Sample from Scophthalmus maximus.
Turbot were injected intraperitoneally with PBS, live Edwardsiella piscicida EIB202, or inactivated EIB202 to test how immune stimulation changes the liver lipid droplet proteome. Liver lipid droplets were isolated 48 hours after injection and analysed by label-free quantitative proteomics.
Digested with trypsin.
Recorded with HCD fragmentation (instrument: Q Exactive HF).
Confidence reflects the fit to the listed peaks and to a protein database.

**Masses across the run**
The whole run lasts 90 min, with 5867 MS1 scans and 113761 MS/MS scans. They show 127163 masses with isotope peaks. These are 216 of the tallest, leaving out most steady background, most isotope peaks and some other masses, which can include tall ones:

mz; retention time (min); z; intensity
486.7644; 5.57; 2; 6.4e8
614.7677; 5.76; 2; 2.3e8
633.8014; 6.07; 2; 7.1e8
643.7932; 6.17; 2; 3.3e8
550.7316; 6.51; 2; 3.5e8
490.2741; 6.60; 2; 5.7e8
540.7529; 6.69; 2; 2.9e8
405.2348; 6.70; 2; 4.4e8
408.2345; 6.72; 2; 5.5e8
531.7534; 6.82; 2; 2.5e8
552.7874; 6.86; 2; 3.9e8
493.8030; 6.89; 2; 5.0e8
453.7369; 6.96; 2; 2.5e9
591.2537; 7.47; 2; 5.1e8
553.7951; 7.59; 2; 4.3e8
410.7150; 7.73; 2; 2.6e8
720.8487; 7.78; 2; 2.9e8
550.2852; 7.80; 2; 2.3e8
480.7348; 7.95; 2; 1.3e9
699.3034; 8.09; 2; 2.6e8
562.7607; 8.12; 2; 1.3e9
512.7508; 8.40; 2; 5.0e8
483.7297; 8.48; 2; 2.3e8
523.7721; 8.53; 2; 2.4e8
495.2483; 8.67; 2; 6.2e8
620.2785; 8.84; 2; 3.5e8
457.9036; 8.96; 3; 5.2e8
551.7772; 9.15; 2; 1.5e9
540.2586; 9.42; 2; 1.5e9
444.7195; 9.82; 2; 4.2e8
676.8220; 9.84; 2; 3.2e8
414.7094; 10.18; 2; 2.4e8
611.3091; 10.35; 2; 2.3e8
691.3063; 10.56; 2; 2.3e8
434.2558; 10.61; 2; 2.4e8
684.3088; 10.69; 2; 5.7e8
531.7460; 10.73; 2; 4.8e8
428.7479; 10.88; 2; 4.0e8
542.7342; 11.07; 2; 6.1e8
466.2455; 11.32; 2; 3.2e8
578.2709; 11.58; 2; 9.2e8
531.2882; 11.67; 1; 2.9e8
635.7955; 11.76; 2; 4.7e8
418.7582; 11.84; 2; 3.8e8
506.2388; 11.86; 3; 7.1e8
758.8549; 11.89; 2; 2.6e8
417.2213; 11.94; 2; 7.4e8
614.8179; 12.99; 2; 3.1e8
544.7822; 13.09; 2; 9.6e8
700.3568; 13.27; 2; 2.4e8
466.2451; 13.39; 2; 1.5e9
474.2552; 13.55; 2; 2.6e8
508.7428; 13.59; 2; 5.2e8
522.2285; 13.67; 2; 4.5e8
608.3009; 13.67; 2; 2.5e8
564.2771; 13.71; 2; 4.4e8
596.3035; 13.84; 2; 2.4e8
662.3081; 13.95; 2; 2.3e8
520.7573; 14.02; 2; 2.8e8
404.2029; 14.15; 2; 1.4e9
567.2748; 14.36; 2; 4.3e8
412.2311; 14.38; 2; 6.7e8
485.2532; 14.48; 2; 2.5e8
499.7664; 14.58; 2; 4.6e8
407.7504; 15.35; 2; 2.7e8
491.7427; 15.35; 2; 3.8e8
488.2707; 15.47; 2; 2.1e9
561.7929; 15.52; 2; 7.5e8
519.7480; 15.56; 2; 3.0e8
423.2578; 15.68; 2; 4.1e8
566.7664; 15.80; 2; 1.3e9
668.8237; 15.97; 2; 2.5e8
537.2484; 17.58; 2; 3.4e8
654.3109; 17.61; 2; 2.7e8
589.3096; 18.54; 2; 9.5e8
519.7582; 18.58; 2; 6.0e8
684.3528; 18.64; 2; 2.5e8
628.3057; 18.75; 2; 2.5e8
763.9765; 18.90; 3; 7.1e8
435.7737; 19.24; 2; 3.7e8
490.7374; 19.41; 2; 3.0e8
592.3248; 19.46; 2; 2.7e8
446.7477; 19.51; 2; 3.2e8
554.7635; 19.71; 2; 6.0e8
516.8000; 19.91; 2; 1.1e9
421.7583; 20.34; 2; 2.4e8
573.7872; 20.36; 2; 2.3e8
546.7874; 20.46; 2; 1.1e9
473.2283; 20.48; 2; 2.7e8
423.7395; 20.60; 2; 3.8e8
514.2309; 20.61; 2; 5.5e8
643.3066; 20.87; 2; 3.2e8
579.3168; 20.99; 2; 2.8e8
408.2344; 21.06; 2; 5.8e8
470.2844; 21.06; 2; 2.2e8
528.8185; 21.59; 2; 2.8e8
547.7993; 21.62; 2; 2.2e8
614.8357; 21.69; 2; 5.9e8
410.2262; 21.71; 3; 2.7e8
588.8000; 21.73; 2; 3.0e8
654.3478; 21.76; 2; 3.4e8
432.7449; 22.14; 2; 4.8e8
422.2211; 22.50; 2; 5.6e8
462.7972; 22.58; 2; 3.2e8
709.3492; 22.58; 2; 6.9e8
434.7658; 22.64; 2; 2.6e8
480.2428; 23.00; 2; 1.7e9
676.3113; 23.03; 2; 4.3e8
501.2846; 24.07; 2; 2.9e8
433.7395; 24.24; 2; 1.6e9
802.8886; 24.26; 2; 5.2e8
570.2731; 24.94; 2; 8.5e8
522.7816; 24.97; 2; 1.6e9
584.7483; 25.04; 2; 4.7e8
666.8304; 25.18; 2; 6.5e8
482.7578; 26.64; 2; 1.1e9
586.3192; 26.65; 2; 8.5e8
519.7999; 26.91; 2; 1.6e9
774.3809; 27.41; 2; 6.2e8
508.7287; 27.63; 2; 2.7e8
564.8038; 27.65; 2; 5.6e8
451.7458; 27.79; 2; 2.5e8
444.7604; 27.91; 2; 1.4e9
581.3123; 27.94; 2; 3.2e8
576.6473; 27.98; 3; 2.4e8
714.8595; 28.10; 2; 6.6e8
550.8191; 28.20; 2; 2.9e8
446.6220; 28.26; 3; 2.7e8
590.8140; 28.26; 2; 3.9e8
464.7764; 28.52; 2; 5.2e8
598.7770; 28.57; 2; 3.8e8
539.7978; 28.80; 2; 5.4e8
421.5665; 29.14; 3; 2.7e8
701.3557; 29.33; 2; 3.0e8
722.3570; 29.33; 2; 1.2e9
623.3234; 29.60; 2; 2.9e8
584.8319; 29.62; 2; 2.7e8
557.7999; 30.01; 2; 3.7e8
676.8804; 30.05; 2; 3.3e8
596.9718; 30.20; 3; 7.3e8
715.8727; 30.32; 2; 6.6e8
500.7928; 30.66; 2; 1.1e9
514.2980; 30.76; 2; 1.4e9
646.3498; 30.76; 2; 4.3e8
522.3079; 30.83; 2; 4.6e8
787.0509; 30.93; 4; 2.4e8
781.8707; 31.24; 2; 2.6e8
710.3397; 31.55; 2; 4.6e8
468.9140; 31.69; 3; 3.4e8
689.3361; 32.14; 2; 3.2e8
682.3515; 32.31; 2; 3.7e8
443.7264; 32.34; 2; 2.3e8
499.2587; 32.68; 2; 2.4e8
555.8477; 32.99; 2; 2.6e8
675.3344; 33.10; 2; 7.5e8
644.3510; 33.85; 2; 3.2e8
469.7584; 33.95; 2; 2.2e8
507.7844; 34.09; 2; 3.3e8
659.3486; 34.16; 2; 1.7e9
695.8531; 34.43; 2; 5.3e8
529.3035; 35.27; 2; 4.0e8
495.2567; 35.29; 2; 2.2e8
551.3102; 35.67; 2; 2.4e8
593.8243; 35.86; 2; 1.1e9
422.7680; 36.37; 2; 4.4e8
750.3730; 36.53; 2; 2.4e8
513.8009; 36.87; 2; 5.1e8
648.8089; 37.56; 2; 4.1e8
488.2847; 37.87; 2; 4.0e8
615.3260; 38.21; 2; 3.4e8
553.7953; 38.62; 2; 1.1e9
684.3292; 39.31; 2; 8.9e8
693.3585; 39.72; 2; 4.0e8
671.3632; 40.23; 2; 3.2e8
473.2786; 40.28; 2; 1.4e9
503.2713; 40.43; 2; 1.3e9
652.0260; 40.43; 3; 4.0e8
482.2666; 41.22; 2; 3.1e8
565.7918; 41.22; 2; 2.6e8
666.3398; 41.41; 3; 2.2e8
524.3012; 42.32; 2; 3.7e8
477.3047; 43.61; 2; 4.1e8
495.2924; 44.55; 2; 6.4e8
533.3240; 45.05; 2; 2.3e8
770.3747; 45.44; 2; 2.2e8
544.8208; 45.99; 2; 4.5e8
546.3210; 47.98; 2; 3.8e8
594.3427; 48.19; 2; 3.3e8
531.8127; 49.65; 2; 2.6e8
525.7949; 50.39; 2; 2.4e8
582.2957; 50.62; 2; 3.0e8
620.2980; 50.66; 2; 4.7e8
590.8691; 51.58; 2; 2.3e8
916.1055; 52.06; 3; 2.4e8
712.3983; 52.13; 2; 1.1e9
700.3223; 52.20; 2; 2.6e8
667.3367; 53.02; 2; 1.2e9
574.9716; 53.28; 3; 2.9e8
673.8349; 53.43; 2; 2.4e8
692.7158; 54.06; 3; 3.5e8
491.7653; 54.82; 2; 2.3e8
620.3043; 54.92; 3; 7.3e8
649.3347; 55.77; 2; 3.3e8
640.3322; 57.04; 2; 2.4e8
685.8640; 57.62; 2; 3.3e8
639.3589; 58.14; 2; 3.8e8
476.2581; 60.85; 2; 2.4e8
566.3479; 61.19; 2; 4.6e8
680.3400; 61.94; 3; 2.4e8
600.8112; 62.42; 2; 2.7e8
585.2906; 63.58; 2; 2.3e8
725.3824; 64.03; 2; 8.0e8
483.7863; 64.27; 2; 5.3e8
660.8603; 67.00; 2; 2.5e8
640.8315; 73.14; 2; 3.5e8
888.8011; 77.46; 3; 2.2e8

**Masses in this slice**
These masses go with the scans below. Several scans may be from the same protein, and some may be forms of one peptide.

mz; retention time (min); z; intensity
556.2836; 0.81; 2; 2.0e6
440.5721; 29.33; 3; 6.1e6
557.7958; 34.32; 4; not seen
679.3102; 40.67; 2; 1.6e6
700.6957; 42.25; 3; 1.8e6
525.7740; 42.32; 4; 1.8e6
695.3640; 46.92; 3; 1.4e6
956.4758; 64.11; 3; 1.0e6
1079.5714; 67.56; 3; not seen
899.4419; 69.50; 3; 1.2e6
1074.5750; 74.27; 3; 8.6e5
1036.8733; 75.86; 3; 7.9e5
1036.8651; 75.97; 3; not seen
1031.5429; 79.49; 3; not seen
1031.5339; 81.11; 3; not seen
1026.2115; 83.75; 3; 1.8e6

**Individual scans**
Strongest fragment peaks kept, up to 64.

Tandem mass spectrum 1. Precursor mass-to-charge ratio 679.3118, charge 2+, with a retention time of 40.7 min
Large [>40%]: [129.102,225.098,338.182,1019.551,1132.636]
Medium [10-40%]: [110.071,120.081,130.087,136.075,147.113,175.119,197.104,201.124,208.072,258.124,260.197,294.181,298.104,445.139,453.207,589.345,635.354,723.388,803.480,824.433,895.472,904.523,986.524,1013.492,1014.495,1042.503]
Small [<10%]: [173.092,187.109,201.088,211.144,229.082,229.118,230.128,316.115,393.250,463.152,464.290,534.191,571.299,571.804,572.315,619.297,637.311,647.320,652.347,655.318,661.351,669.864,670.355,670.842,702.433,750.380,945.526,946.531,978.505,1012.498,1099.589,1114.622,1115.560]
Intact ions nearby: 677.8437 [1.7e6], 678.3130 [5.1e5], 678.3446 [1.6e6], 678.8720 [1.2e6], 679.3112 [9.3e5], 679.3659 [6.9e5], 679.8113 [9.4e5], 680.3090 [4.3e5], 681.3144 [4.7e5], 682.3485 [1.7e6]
Top candidate: (ac)-ADSM(ox)ATC(cam)VAVFK - 99%
Matched peaks: 120.081 F immonium, 129.102 y1-H2O, 130.087 y1-NH3, 147.113 y1, 201.088 a2, 229.082 b2, 294.181 y2, 298.104 b3-H2O, 316.115 b3, 393.250 y3, 445.139 b4-H2O, 463.152 b4, 464.290 y4, 534.191 b5, 723.388 y6, 824.433 y7, 895.472 y8, 978.505 y9-CH4SO, 1042.503 y9

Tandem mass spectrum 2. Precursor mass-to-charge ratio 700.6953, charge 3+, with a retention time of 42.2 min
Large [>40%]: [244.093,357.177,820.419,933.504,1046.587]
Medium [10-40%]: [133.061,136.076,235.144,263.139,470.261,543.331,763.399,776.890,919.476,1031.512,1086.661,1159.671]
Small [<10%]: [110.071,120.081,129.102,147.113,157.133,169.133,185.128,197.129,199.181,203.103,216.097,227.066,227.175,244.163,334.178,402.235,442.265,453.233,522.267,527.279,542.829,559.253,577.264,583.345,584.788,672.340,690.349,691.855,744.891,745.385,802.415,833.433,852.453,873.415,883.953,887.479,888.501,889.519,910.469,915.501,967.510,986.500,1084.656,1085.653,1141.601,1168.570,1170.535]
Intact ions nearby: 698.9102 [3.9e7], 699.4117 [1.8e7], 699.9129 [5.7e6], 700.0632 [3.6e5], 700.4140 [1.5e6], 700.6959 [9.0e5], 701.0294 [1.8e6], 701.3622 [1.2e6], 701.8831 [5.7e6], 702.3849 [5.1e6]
Top candidate: YVATLGVEVHPLM(ox)FHTNR - 90%
Matched peaks: 110.071 H immonium, 120.081 F immonium, 136.076 Y immonium, 235.144 a2, 263.139 b2, 334.178 b3, 584.788 y9 2+, 744.891 y13-CH4SO 2+, 776.890 y13 2+, 833.433 b8, 883.953 y15 2+, 887.479 y16-CH4SO 2+, 910.469 y16-H2O 2+, 919.476 y16 2+, 967.510 y8-CH4SO, 1031.512 y8, 1168.570 y9

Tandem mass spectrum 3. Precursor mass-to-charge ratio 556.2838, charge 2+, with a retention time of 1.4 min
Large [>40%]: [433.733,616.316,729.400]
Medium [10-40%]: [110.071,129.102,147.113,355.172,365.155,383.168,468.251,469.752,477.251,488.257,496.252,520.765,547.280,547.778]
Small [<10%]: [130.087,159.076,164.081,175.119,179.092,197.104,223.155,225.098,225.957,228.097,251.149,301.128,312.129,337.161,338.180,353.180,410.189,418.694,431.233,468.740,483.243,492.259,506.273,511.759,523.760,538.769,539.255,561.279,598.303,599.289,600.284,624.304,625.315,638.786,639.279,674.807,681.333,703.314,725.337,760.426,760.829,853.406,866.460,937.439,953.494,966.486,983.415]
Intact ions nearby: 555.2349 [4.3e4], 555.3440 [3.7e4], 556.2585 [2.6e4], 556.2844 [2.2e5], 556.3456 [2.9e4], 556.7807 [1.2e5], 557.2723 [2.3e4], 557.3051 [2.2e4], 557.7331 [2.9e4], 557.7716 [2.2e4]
Top candidate: ASSHIQGGAQR - 99%
Matched peaks: 110.071 H immonium, 159.076 b2, 175.119 y1, 197.104 int(SH-CO), 223.155 int(HI-CO), 225.098 int(SH), 228.097 b3-H2O, 251.149 int(HI), 312.129 int(SSH), 338.180 int(SHI), 355.172 a4, 365.155 b4-H2O, 383.168 b4, 431.233 y4, 433.733 y8 2+, 468.740 y9-NH3 2+, 477.251 y9 2+, 488.257 y5, 496.252 b5, 511.759 y10-H2O 2+, 520.765 y10 2+, 547.280 precursor-H2O 2+, 599.289 y6-NH3, 616.316 y6, 624.304 b6, 681.333 b7, 729.400 y7, 866.460 y8, 953.494 y9

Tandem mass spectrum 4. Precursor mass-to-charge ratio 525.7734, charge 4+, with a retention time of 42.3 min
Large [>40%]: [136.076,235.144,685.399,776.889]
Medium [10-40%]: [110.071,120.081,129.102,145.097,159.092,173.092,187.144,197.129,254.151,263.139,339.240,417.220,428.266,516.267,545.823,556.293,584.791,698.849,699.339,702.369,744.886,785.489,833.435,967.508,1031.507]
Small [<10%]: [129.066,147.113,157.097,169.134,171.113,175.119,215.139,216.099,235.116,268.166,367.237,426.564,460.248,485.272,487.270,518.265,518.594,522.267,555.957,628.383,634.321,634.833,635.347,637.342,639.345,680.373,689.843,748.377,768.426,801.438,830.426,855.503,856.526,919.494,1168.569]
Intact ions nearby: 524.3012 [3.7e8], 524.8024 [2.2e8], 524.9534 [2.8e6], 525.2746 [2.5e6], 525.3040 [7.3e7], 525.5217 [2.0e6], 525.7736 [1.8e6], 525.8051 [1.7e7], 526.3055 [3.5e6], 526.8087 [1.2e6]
The same neutral mass as scan 2, in a different charge state and at about the same time. The peaks in common include scan 2's b2, b8, y8, y9, y9 2+ and y13 2+.
Top candidate: YVATLGVEVHPLM(ox)FHTNR - 99%
Matched peaks: 110.071 H immonium, 120.081 F immonium, 129.102 int(GV-CO), 136.076 Y immonium, 145.097 int(AT-CO), 157.097 int(GV), 171.113 int(VA), 173.092 int(AT), 175.119 y1, 187.144 int(TL-CO), 197.129 int(TL-H2O), 215.139 int(TL), 216.099 int(TN), 235.144 a2, 263.139 b2, 417.220 b4-H2O, 516.267 y8 2+, 518.265 y13 3+, 555.957 y14 3+, 556.293 y14 3+ iso1, 584.791 y9 2+, 634.321 y10 2+, 689.843 y11-H2O 2+, 698.849 y11 2+, 744.886 y13-CH4SO 2+, 748.377 y12 2+, 776.889 y13 2+, 833.435 b8, 967.508 y8-CH4SO, 1031.507 y8, 1168.569 y9

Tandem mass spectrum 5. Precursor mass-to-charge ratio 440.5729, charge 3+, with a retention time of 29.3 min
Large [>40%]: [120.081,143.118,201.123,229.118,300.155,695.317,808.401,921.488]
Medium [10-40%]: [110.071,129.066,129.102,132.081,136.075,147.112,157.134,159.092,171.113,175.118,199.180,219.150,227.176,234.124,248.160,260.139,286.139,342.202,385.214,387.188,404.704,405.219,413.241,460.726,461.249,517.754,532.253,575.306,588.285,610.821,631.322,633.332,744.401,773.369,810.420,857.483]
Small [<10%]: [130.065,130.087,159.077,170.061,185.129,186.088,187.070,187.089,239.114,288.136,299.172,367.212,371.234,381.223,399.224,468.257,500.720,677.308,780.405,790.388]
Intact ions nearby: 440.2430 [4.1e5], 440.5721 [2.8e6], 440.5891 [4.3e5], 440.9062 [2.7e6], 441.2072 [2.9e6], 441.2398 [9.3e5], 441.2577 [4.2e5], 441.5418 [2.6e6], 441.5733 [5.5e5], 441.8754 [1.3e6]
Top candidate: VADLLLYM(ox)HTK - 99%
Matched peaks: 110.071 H immonium, 129.102 y1-H2O, 130.087 y1-NH3, 136.075 Y immonium, 143.118 a2, 147.112 y1, 159.077 int(AD-CO), 171.113 b2, 187.070 int(AD), 199.180 int(LL-CO), 201.123 int(DL-CO), 227.176 int(LL), 229.118 int(DL), 239.114 int(HT), 248.160 y2, 286.139 b3, 300.155 int(ADL), 342.202 int(DLL), 367.212 y3-H2O, 385.214 y3, 399.224 b4, 404.704 y6 2+, 413.241 int(ADLL), 461.249 y7 2+, 468.257 y4-CH4SO, 532.253 y4, 575.306 y9 2+, 610.821 y10 2+, 631.322 y5-CH4SO, 677.308 y5-H2O, 695.317 y5, 744.401 y6-CH4SO, 790.388 y6-H2O, 808.401 y6, 857.483 y7-CH4SO, 921.488 y7

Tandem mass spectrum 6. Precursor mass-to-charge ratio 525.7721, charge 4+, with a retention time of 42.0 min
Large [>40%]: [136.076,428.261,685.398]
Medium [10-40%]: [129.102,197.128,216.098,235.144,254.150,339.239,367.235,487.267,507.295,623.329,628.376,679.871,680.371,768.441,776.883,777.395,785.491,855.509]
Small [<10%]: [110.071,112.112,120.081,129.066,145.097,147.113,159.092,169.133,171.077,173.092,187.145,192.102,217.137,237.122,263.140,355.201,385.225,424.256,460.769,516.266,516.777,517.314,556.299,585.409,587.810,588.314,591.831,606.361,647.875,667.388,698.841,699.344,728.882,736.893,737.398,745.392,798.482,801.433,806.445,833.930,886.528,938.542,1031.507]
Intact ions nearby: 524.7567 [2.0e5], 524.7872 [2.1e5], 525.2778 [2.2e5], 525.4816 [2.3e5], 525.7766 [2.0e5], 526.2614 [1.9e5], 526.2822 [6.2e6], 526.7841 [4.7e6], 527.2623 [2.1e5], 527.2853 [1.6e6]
The same neutral mass as scan 2, at another charge and at about the same time. Shared peaks include that scan's b2, y8 and y13 2+.
Top candidate: YVATLGVEVHPLM(ox)FHTNR - 60%
Matched peaks: 110.071 H immonium, 120.081 F immonium, 136.076 Y immonium, 235.144 a2, 263.140 b2, 516.266 y8 2+, 698.841 y11 2+, 699.344 y11 2+ iso1, 776.883 y13 2+, 1031.507 y8

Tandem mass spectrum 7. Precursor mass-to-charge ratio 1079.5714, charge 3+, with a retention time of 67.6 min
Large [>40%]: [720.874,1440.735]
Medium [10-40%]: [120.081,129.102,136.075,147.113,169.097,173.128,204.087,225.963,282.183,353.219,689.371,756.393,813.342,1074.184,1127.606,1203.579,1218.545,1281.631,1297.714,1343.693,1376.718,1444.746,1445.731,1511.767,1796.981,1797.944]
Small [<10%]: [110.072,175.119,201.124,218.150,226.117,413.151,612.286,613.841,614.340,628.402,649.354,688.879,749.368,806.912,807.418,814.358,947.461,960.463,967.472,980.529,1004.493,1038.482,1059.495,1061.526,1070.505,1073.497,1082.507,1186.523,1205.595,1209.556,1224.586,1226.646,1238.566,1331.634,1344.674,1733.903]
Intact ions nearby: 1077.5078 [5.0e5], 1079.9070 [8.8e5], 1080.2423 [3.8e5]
Top candidate: KLIGDPNLEFVAM(ox)PALAPPEVQM(ox)DPTLVAK - 90%
Matched peaks: 120.081 F immonium, 129.102 y1-H2O, 147.113 y1, 169.097 int(PA), 201.124 y2-NH3, 218.150 y2, 282.183 int(PAL), 353.219 int(PALA), 613.841 b11 2+, 614.340 b11 2+ iso1, 628.402 y6, 649.354 b12 2+, 720.874 y13 2+, 756.393 y14 2+, 806.912 b15 2+, 807.418 b15 2+ iso1, 980.529 b9, 1127.606 b10, 1297.714 b12, 1343.693 y12, 1344.674 b25-H2O 2+, 1440.735 y13, 1444.746 b13, 1511.767 y14, 1796.981 b17

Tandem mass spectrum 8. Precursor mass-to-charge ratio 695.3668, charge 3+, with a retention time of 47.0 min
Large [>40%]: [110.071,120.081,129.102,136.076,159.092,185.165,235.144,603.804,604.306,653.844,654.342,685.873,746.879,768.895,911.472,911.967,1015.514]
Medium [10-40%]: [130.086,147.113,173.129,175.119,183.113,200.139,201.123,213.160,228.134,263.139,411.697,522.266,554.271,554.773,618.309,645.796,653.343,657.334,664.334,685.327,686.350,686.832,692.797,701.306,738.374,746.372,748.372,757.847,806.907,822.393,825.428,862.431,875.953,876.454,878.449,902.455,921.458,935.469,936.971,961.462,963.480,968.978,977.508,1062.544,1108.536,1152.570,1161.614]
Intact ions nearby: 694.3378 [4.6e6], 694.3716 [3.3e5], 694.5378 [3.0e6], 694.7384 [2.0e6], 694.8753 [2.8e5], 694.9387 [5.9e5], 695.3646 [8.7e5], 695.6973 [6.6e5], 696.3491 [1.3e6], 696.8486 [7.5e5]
Compared with scan 2, this peptide measures about 15.99 Da lighter. Recurring here: that scan's b2. Moved by the same mass, divided by the ion's charge: scan 2's y8 to 1015.514, y9 to 1152.570, y13 2+ to 768.895, y15 2+ to 875.953, y16 2+ to 911.472.
Top candidate: YVATLGVEVHPLMFHTNR - 90%
Matched peaks: 110.071 H immonium, 120.081 F immonium, 136.076 Y immonium, 175.119 y1, 235.144 a2, 263.139 b2, 768.895 y13 2+, 825.428 y14 2+, 875.953 y15 2+, 876.454 y15 2+ iso1, 911.472 y16 2+, 911.967 y16 2+ iso1, 1015.514 y8, 1152.570 y9

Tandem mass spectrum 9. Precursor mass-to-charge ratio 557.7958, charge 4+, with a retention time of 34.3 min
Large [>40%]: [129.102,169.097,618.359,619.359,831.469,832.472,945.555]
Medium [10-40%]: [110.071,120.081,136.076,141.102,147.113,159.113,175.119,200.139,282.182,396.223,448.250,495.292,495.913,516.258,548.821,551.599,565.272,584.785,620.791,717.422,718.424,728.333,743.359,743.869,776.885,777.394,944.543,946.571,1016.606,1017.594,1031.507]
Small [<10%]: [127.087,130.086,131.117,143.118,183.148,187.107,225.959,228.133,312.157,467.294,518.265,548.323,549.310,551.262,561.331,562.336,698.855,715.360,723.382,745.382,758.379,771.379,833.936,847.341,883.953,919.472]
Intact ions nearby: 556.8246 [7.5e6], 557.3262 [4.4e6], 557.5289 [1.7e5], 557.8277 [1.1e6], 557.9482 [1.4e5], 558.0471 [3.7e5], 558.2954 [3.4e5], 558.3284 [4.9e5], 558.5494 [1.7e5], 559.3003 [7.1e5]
Compared with scan 4, the neutral mass is about 128.09 Da heavier. The peaks in common include scan 4's y1, y8, y8 2+, y9 2+, y13 2+ and y13 3+.
Top candidate: KYVATLGVEVHPLM(ox)FHTNR - 90%
Matched peaks: 110.071 H immonium, 120.081 F immonium, 136.076 Y immonium, 175.119 y1, 312.157 y7 3+, 516.258 y8 2+, 518.265 y13 3+, 584.785 y9 2+, 776.885 y13 2+, 883.953 y15 2+, 919.472 y16 2+, 1031.507 y8

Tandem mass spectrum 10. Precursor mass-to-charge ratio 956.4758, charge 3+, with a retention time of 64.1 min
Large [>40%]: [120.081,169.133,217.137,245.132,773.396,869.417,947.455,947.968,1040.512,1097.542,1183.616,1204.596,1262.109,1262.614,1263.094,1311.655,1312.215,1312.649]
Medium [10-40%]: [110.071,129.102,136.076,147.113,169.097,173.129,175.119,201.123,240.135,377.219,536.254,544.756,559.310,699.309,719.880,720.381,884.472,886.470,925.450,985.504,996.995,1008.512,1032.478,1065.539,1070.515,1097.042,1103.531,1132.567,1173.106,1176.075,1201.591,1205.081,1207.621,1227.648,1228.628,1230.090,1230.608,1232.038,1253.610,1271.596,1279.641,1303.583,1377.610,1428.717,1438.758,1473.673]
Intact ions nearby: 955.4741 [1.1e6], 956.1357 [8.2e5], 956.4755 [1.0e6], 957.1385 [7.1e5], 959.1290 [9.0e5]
Top candidate: LMVDGSAISVFQC(cam)M(ox)KPAEIPWGSAGAK as its M+1 isotope - 99%
Matched peaks: 120.081 F immonium, 129.102 y1-H2O, 147.113 y1, 201.123 y2-NH3, 217.137 a2, 245.132 b2, 773.396 y8, 886.470 y9, 947.455 y17 2+, 996.995 y18 2+, 1008.512 y19-CH4SO 2+, 1040.512 y19 2+, 1097.042 y20 2+, 1097.542 y20 2+ iso1, 1132.567 y21 2+, 1176.075 y22 2+, 1183.616 y12, 1204.596 y23 2+, 1230.608 b12-H2O, 1253.610 y24-NH3 2+, 1262.109 y24 2+, 1262.614 y24 2+ iso1, 1279.641 y25-CH4SO 2+, 1311.655 y25 2+

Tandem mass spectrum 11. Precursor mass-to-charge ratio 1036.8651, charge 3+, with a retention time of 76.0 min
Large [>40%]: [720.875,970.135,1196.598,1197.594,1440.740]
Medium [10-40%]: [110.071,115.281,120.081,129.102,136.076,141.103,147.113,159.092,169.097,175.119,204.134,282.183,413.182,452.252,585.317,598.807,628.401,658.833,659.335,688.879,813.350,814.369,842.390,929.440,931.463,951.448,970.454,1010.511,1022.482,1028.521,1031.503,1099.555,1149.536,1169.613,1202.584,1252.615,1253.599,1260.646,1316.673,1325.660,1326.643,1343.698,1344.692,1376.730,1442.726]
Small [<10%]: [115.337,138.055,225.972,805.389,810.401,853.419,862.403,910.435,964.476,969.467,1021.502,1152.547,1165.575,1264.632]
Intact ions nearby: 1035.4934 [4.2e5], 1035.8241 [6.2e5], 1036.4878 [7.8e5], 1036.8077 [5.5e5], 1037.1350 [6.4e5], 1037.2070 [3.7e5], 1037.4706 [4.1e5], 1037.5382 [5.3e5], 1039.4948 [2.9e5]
Against scan 7, the neutral mass is about 128.12 Da lighter. The peaks in common include scan 7's y1, y6, y12, y13 and y13 2+. Shifted by that mass: that scan's b12 to 1169.613 (b11 here).
Top candidate: LIGDPNLEFVAM(ox)PALAPPEVQM(ox)DPTLVAK - 60%
Matched peaks: 120.081 F immonium, 129.102 y1-H2O, 147.113 y1, 282.183 int(PAL), 628.401 y6, 688.879 y13-CH4SO 2+, 720.875 y13 2+, 1169.613 b11, 1316.673 b12, 1325.660 y12-H2O, 1326.643 y12-NH3, 1343.698 y12, 1344.692 y12 iso1, 1440.740 y13

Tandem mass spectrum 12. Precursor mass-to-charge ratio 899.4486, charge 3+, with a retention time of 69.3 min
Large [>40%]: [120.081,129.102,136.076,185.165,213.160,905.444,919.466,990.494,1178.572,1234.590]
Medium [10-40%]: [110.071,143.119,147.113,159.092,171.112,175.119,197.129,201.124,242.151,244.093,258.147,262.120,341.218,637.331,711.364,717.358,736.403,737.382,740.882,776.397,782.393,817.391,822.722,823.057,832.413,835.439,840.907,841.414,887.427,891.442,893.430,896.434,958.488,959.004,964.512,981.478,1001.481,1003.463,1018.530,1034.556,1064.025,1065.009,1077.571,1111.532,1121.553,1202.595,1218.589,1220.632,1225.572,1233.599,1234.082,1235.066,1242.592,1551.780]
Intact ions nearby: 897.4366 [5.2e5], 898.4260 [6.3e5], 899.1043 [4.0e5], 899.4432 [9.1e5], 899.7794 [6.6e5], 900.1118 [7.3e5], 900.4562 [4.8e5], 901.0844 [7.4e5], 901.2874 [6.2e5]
Top candidate: VIQDNFGIEEALM(ox)TTVHAYTATQK - 99%
Matched peaks: 110.071 H immonium, 120.081 F immonium, 129.102 y1-H2O, 136.076 Y immonium, 143.119 int(GI-CO), 147.113 y1, 171.112 int(GI), 185.165 a2, 201.124 int(TV), 213.160 b2, 242.151 int(IQ), 244.093 int(QD), 258.147 y2-NH3, 262.120 int(NF), 341.218 b3, 711.364 y6, 717.358 b6, 740.882 y13 2+, 776.397 y14 2+, 782.393 y7, 832.413 y15-NH3 2+, 840.907 y15 2+, 841.414 y15 2+ iso1, 893.430 precursor-H2O 3+, 896.434 y16-H2O 2+, 905.444 y16 2+, 919.466 y8, 958.488 y18-CH4SO 2+, 981.478 y18-H2O 2+, 990.494 y18 2+, 1018.530 y9, 1064.025 y19 2+, 1178.572 y21 2+, 1220.632 y11, 1233.599 y22-H2O 2+, 1234.082 y22-NH3 2+, 1234.590 y22-NH3 2+ iso1, 1242.592 y22 2+, 1551.780 y14

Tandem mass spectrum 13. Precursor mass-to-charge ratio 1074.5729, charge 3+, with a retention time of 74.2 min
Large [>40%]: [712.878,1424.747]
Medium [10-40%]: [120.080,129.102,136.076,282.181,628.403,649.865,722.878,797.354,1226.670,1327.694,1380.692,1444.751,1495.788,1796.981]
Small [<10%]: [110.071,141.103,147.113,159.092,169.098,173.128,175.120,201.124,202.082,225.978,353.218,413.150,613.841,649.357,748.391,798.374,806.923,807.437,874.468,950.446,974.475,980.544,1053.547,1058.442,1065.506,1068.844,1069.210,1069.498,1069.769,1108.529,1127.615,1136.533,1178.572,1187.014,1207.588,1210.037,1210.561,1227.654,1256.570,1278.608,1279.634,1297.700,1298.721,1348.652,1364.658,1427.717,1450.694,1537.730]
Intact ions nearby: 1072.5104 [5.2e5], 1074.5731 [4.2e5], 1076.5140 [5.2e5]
Top candidate: KLIGDPNLEFVAM(ox)PALAPPEVQMDPTLVAK as its M+1 isotope - 90%
Matched peaks: 120.080 F immonium, 129.102 y1-H2O, 141.103 int(PA-CO), 147.113 y1, 169.098 int(PA), 201.124 y2-NH3, 282.181 int(PAL), 353.218 int(PALA), 613.841 b11 2+, 628.403 y6, 649.357 b12 2+, 649.865 b12 2+ iso1, 712.878 y13 2+, 722.878 b13 2+, 748.391 y14 2+, 806.923 b15 2+, 874.468 y8, 980.544 b9, 1127.615 b10, 1226.670 b11, 1297.700 b12, 1327.694 y12, 1424.747 y13, 1427.717 b13-NH3, 1444.751 b13, 1495.788 y14, 1796.981 b17

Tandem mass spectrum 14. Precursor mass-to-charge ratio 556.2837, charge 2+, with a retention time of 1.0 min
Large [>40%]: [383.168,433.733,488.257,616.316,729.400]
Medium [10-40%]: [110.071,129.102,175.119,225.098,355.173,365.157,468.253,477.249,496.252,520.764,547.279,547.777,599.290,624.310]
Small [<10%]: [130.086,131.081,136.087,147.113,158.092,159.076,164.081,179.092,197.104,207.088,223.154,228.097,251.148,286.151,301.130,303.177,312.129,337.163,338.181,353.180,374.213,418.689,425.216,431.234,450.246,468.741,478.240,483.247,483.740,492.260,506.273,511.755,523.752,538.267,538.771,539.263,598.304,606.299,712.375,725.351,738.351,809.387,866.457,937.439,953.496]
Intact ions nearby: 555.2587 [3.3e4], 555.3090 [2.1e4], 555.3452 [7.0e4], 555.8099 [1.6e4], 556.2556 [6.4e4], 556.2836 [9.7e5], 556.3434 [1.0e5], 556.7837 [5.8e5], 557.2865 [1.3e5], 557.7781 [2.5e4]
The same precursor as scan 3 and at about the same time. Shared peaks include that scan's y5, y6, y7, y8, y8 2+, y9, y9 2+ and y10 2+.
Top candidate: ASSHIQGGAQR - 99%
Matched peaks: 110.071 H immonium, 131.081 a2, 158.092 y1-NH3, 159.076 b2, 175.119 y1, 197.104 int(SH-CO), 207.088 int(SH-H2O), 223.154 int(HI-CO), 225.098 int(SH), 228.097 b3-H2O, 251.148 int(HI), 286.151 y2-NH3, 303.177 y2, 312.129 int(SSH), 338.181 int(SHI), 355.173 a4, 365.157 b4-H2O, 374.213 y3, 383.168 b4, 425.216 y8-NH3 2+, 431.234 y4, 433.733 y8 2+, 468.253 a5, 477.249 y9 2+, 478.240 b5-H2O, 488.257 y5, 496.252 b5, 511.755 y10-H2O 2+, 520.764 y10 2+, 547.279 precursor-H2O 2+, 547.777 precursor-H2O 2+ iso1, 599.290 y6-NH3, 606.299 b6-H2O, 616.316 y6, 624.310 b6, 712.375 y7-NH3, 729.400 y7, 738.351 b8, 809.387 b9, 866.457 y8, 937.439 b10, 953.496 y9

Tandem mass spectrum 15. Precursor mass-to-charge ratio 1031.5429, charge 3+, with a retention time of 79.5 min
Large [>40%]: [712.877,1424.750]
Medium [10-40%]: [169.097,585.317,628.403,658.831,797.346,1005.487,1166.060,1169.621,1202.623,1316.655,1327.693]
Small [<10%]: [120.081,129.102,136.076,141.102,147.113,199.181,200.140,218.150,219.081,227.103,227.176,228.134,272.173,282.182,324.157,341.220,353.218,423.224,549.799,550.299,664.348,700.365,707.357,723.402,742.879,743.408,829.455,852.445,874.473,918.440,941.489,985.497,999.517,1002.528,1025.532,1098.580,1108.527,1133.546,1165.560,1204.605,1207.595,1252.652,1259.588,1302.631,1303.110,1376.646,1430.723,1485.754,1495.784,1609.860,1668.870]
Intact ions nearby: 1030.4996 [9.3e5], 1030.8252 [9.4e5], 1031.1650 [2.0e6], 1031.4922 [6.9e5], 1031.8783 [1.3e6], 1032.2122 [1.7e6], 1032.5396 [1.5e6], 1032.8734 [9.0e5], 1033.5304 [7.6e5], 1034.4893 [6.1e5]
Relative to scan 7, this peptide measures about 144.09 Da lighter. Recurring here: scan 7's y1, y2 and y6.
Top candidate: LIGDPNLEFVAM(ox)PALAPPEVQMDPTLVAK - 99%
Matched peaks: 120.081 F immonium, 129.102 y1-H2O, 141.102 int(PA-CO), 147.113 y1, 169.097 int(PA), 199.181 a2, 200.140 y2-H2O, 218.150 y2, 219.081 int(AM(ox)), 227.103 int(PE), 227.176 b2, 228.134 int(NL), 282.182 int(PAL), 324.157 int(PPE), 353.218 int(PALA), 423.224 int(PPEV), 628.403 y6, 664.348 y12 2+, 700.365 int(PNLEFV), 712.877 y13 2+, 723.402 b7, 852.445 b8, 874.473 y8, 985.497 y9-NH3, 999.517 b9, 1002.528 y9, 1025.532 precursor-H2O 3+, 1098.580 b10, 1169.621 b11, 1252.652 b12-CH4SO, 1316.655 b12, 1327.693 y12, 1424.750 y13, 1495.784 y14, 1668.870 b16

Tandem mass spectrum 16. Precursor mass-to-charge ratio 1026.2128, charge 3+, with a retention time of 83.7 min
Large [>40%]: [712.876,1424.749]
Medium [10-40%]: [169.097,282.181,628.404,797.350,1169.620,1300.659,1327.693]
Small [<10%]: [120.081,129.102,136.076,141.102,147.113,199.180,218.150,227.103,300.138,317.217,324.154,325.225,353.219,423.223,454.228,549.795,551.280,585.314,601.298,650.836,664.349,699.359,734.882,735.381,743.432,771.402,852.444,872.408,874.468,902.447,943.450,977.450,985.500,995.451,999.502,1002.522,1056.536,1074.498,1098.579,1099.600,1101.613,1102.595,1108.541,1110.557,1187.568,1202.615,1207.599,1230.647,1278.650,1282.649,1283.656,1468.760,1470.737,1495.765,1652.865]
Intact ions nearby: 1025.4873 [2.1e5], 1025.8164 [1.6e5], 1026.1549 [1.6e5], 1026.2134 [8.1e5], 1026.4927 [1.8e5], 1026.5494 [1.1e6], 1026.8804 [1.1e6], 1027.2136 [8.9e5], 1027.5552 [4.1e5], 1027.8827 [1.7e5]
Compared with scan 15, the neutral mass is about 15.99 Da lighter. Shared peaks include that scan's y6, y8, y9, y12, y12 2+, y13, y13 2+ and y14. Moved by the same mass: that scan's b12 to 1300.659, b16 to 1652.865.
Top candidate: LIGDPNLEFVAMPALAPPEVQMDPTLVAK - 99%
Matched peaks: 120.081 F immonium, 129.102 y1-H2O, 141.102 int(PA-CO), 147.113 y1, 169.097 int(PA), 199.180 a2, 218.150 y2, 227.103 int(PE), 282.181 int(PAL), 300.138 int(AMP), 317.217 y3, 324.154 int(PPE), 353.219 int(PALA), 423.223 int(PPEV), 454.228 int(PNLE), 551.280 int(PPEVQ), 601.298 int(PNLEF), 628.404 y6, 664.349 y12 2+, 712.876 y13 2+, 743.432 y7, 852.444 b8, 874.468 y8, 985.500 y9-NH3, 999.502 b9, 1002.522 y9, 1098.579 b10, 1101.613 y10, 1169.620 b11, 1230.647 y11, 1282.649 b12-H2O, 1283.656 b12-H2O iso1, 1300.659 b12, 1327.693 y12, 1424.749 y13, 1468.760 b14, 1495.765 y14, 1652.865 b16

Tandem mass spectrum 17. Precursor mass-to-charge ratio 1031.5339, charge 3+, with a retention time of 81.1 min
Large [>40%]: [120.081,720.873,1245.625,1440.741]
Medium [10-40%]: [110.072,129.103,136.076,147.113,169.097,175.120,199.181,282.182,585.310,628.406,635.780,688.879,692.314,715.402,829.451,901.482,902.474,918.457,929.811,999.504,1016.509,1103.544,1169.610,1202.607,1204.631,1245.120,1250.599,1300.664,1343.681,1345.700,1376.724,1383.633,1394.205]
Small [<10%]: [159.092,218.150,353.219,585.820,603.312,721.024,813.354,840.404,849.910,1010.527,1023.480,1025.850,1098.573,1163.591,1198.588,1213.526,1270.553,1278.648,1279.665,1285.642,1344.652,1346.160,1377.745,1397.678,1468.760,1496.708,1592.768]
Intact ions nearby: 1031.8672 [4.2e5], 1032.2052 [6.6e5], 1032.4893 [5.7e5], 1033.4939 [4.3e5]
The same precursor as scan 15, but 2 min later. A modification may sit on another residue here, which would move the fragments between the two sites. Recurring here: scan 15's b9, b10, b11, y1, y2 and y6.
Top candidate: LIGDPNLEFVAMPALAPPEVQM(ox)DPTLVAK - 90%
Matched peaks: 120.081 F immonium, 129.103 y1-H2O, 147.113 y1, 199.181 a2, 218.150 y2, 282.182 int(PAL), 353.219 int(PALA), 628.406 y6, 688.879 y13-CH4SO 2+, 720.873 y13 2+, 999.504 b9, 1025.850 precursor-NH3 3+, 1098.573 b10, 1169.610 b11, 1300.664 b12, 1343.681 y12, 1440.741 y13, 1468.760 b14
Apparently also in the isolation window: ALQHGSFDGGDQGLLNSFFSDWPLADATK, charge 3, m/z 1032.16; its peaks: 715.402 y7, 901.482 y8, 1016.509 y9, 1103.544 y10, 1213.526 b12, 1250.599 y11, 1270.553 b13, 1383.633 b14, 1397.678 y12, 1496.708 b15

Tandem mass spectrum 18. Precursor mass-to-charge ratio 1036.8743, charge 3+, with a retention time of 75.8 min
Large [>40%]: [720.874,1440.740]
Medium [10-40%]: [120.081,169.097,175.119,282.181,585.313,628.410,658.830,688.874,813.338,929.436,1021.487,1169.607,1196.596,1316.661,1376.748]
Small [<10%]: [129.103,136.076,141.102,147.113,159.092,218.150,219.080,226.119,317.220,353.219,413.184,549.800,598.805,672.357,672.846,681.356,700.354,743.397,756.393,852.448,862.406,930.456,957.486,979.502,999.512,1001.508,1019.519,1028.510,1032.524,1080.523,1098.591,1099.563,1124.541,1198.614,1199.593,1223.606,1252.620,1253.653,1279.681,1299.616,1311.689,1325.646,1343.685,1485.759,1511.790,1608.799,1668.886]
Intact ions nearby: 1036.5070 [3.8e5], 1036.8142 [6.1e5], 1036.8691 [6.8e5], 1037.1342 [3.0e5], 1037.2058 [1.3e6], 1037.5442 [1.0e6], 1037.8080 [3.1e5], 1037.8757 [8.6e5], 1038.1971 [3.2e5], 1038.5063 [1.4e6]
Compared with scan 15, the neutral mass is about 15.99 Da heavier. Recurring here: that scan's b9, b10, b11, b12, b16, y1, y2 and y6. Moved by the same mass, divided by the ion's charge: that scan's y12 to 1343.685, y12 2+ to 672.357, y13 to 1440.740, y13 2+ to 720.874, y14 to 1511.790.
Top candidate: LIGDPNLEFVAM(ox)PALAPPEVQM(ox)DPTLVAK - 90%
Matched peaks: 120.081 F immonium, 129.103 y1-H2O, 141.102 int(PA-CO), 147.113 y1, 169.097 int(PA), 218.150 y2, 219.080 int(AM(ox)), 282.181 int(PAL), 317.220 y3, 353.219 int(PALA), 628.410 y6, 672.357 y12 2+, 688.874 y13-CH4SO 2+, 720.874 y13 2+, 756.393 y14 2+, 852.448 b8, 999.512 b9, 1001.508 y9-NH3, 1098.591 b10, 1099.563 y10-H2O, 1169.607 b11, 1299.616 b12-NH3, 1316.661 b12, 1343.685 y12, 1376.748 y13-CH4SO, 1440.740 y13, 1511.790 y14, 1668.886 b16
Apparently also in the isolation window: DSEATSSSIYTQNDPWEPAVSFEDYIR, charge 3, m/z 1036.47; its peaks: 175.119 y1, 929.436 y7, 1028.510 y8, 1196.596 y10, 1325.646 y11

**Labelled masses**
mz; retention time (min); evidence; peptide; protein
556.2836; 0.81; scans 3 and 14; ASSHIQGGAQR; Glyceraldehyde-3-phosphate dehydrogenase (A0A2U9AZF1)
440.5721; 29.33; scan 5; VADLLLYM(ox)HTK; Glyceraldehyde-3-phosphate dehydrogenase (A0A2U9AZF1)
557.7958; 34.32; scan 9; KYVATLGVEVHPLM(ox)FHTNR; GTP-binding nuclear protein Ran (A0A2U9C8X4)
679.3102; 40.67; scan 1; (ac)-ADSM(ox)ATC(cam)VAVFK; GTP-binding nuclear protein Ran (A0A2U9C8X4)
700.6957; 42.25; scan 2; YVATLGVEVHPLM(ox)FHTNR; GTP-binding nuclear protein Ran (A0A2U9C8X4)
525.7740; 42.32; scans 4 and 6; YVATLGVEVHPLM(ox)FHTNR; GTP-binding nuclear protein Ran (A0A2U9C8X4)
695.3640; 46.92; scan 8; YVATLGVEVHPLMFHTNR; GTP-binding nuclear protein Ran (A0A2U9C8X4)
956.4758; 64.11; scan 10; LMVDGSAISVFQC(cam)M(ox)KPAEIPWGSAGAK as its M+1 isotope; Glyceraldehyde-3-phosphate dehydrogenase (A0A2U9AZF1)
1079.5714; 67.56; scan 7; KLIGDPNLEFVAM(ox)PALAPPEVQM(ox)DPTLVAK; GTP-binding nuclear protein Ran (A0A2U9C8X4)
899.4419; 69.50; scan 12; VIQDNFGIEEALM(ox)TTVHAYTATQK; Glyceraldehyde-3-phosphate dehydrogenase (A0A2U9AZF1)
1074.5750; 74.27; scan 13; KLIGDPNLEFVAM(ox)PALAPPEVQMDPTLVAK as its M+1 isotope; GTP-binding nuclear protein Ran (A0A2U9C8X4)
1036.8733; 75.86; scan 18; LIGDPNLEFVAM(ox)PALAPPEVQM(ox)DPTLVAK; GTP-binding nuclear protein Ran (A0A2U9C8X4)
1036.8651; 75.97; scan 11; LIGDPNLEFVAM(ox)PALAPPEVQM(ox)DPTLVAK (uncertain); GTP-binding nuclear protein Ran (A0A2U9C8X4), if the peptide is right
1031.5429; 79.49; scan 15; LIGDPNLEFVAM(ox)PALAPPEVQMDPTLVAK; GTP-binding nuclear protein Ran (A0A2U9C8X4)
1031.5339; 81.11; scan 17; LIGDPNLEFVAMPALAPPEVQM(ox)DPTLVAK; GTP-binding nuclear protein Ran (A0A2U9C8X4)
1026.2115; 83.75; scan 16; LIGDPNLEFVAMPALAPPEVQMDPTLVAK; GTP-binding nuclear protein Ran (A0A2U9C8X4)

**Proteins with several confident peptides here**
- Scans 1, 2, 4, 7, 8, 9, 13, 15, 16, 17 and 18: 5 peptides of GTP-binding nuclear protein Ran (SMAX5B_002465, A0A2U9C8X4). These scans cover residues 2-13, 39-57 and 168-197 of its 480 residues. Scans 6 and 11 may belong here too.
- Scans 3, 5, 10, 12 and 14: 4 peptides of Glyceraldehyde-3-phosphate dehydrogenase (SMAX5B_011784, A0A2U9AZF1). These scans cover residues 66-92, 107-117, 163-186 and 324-334 of its 335 residues.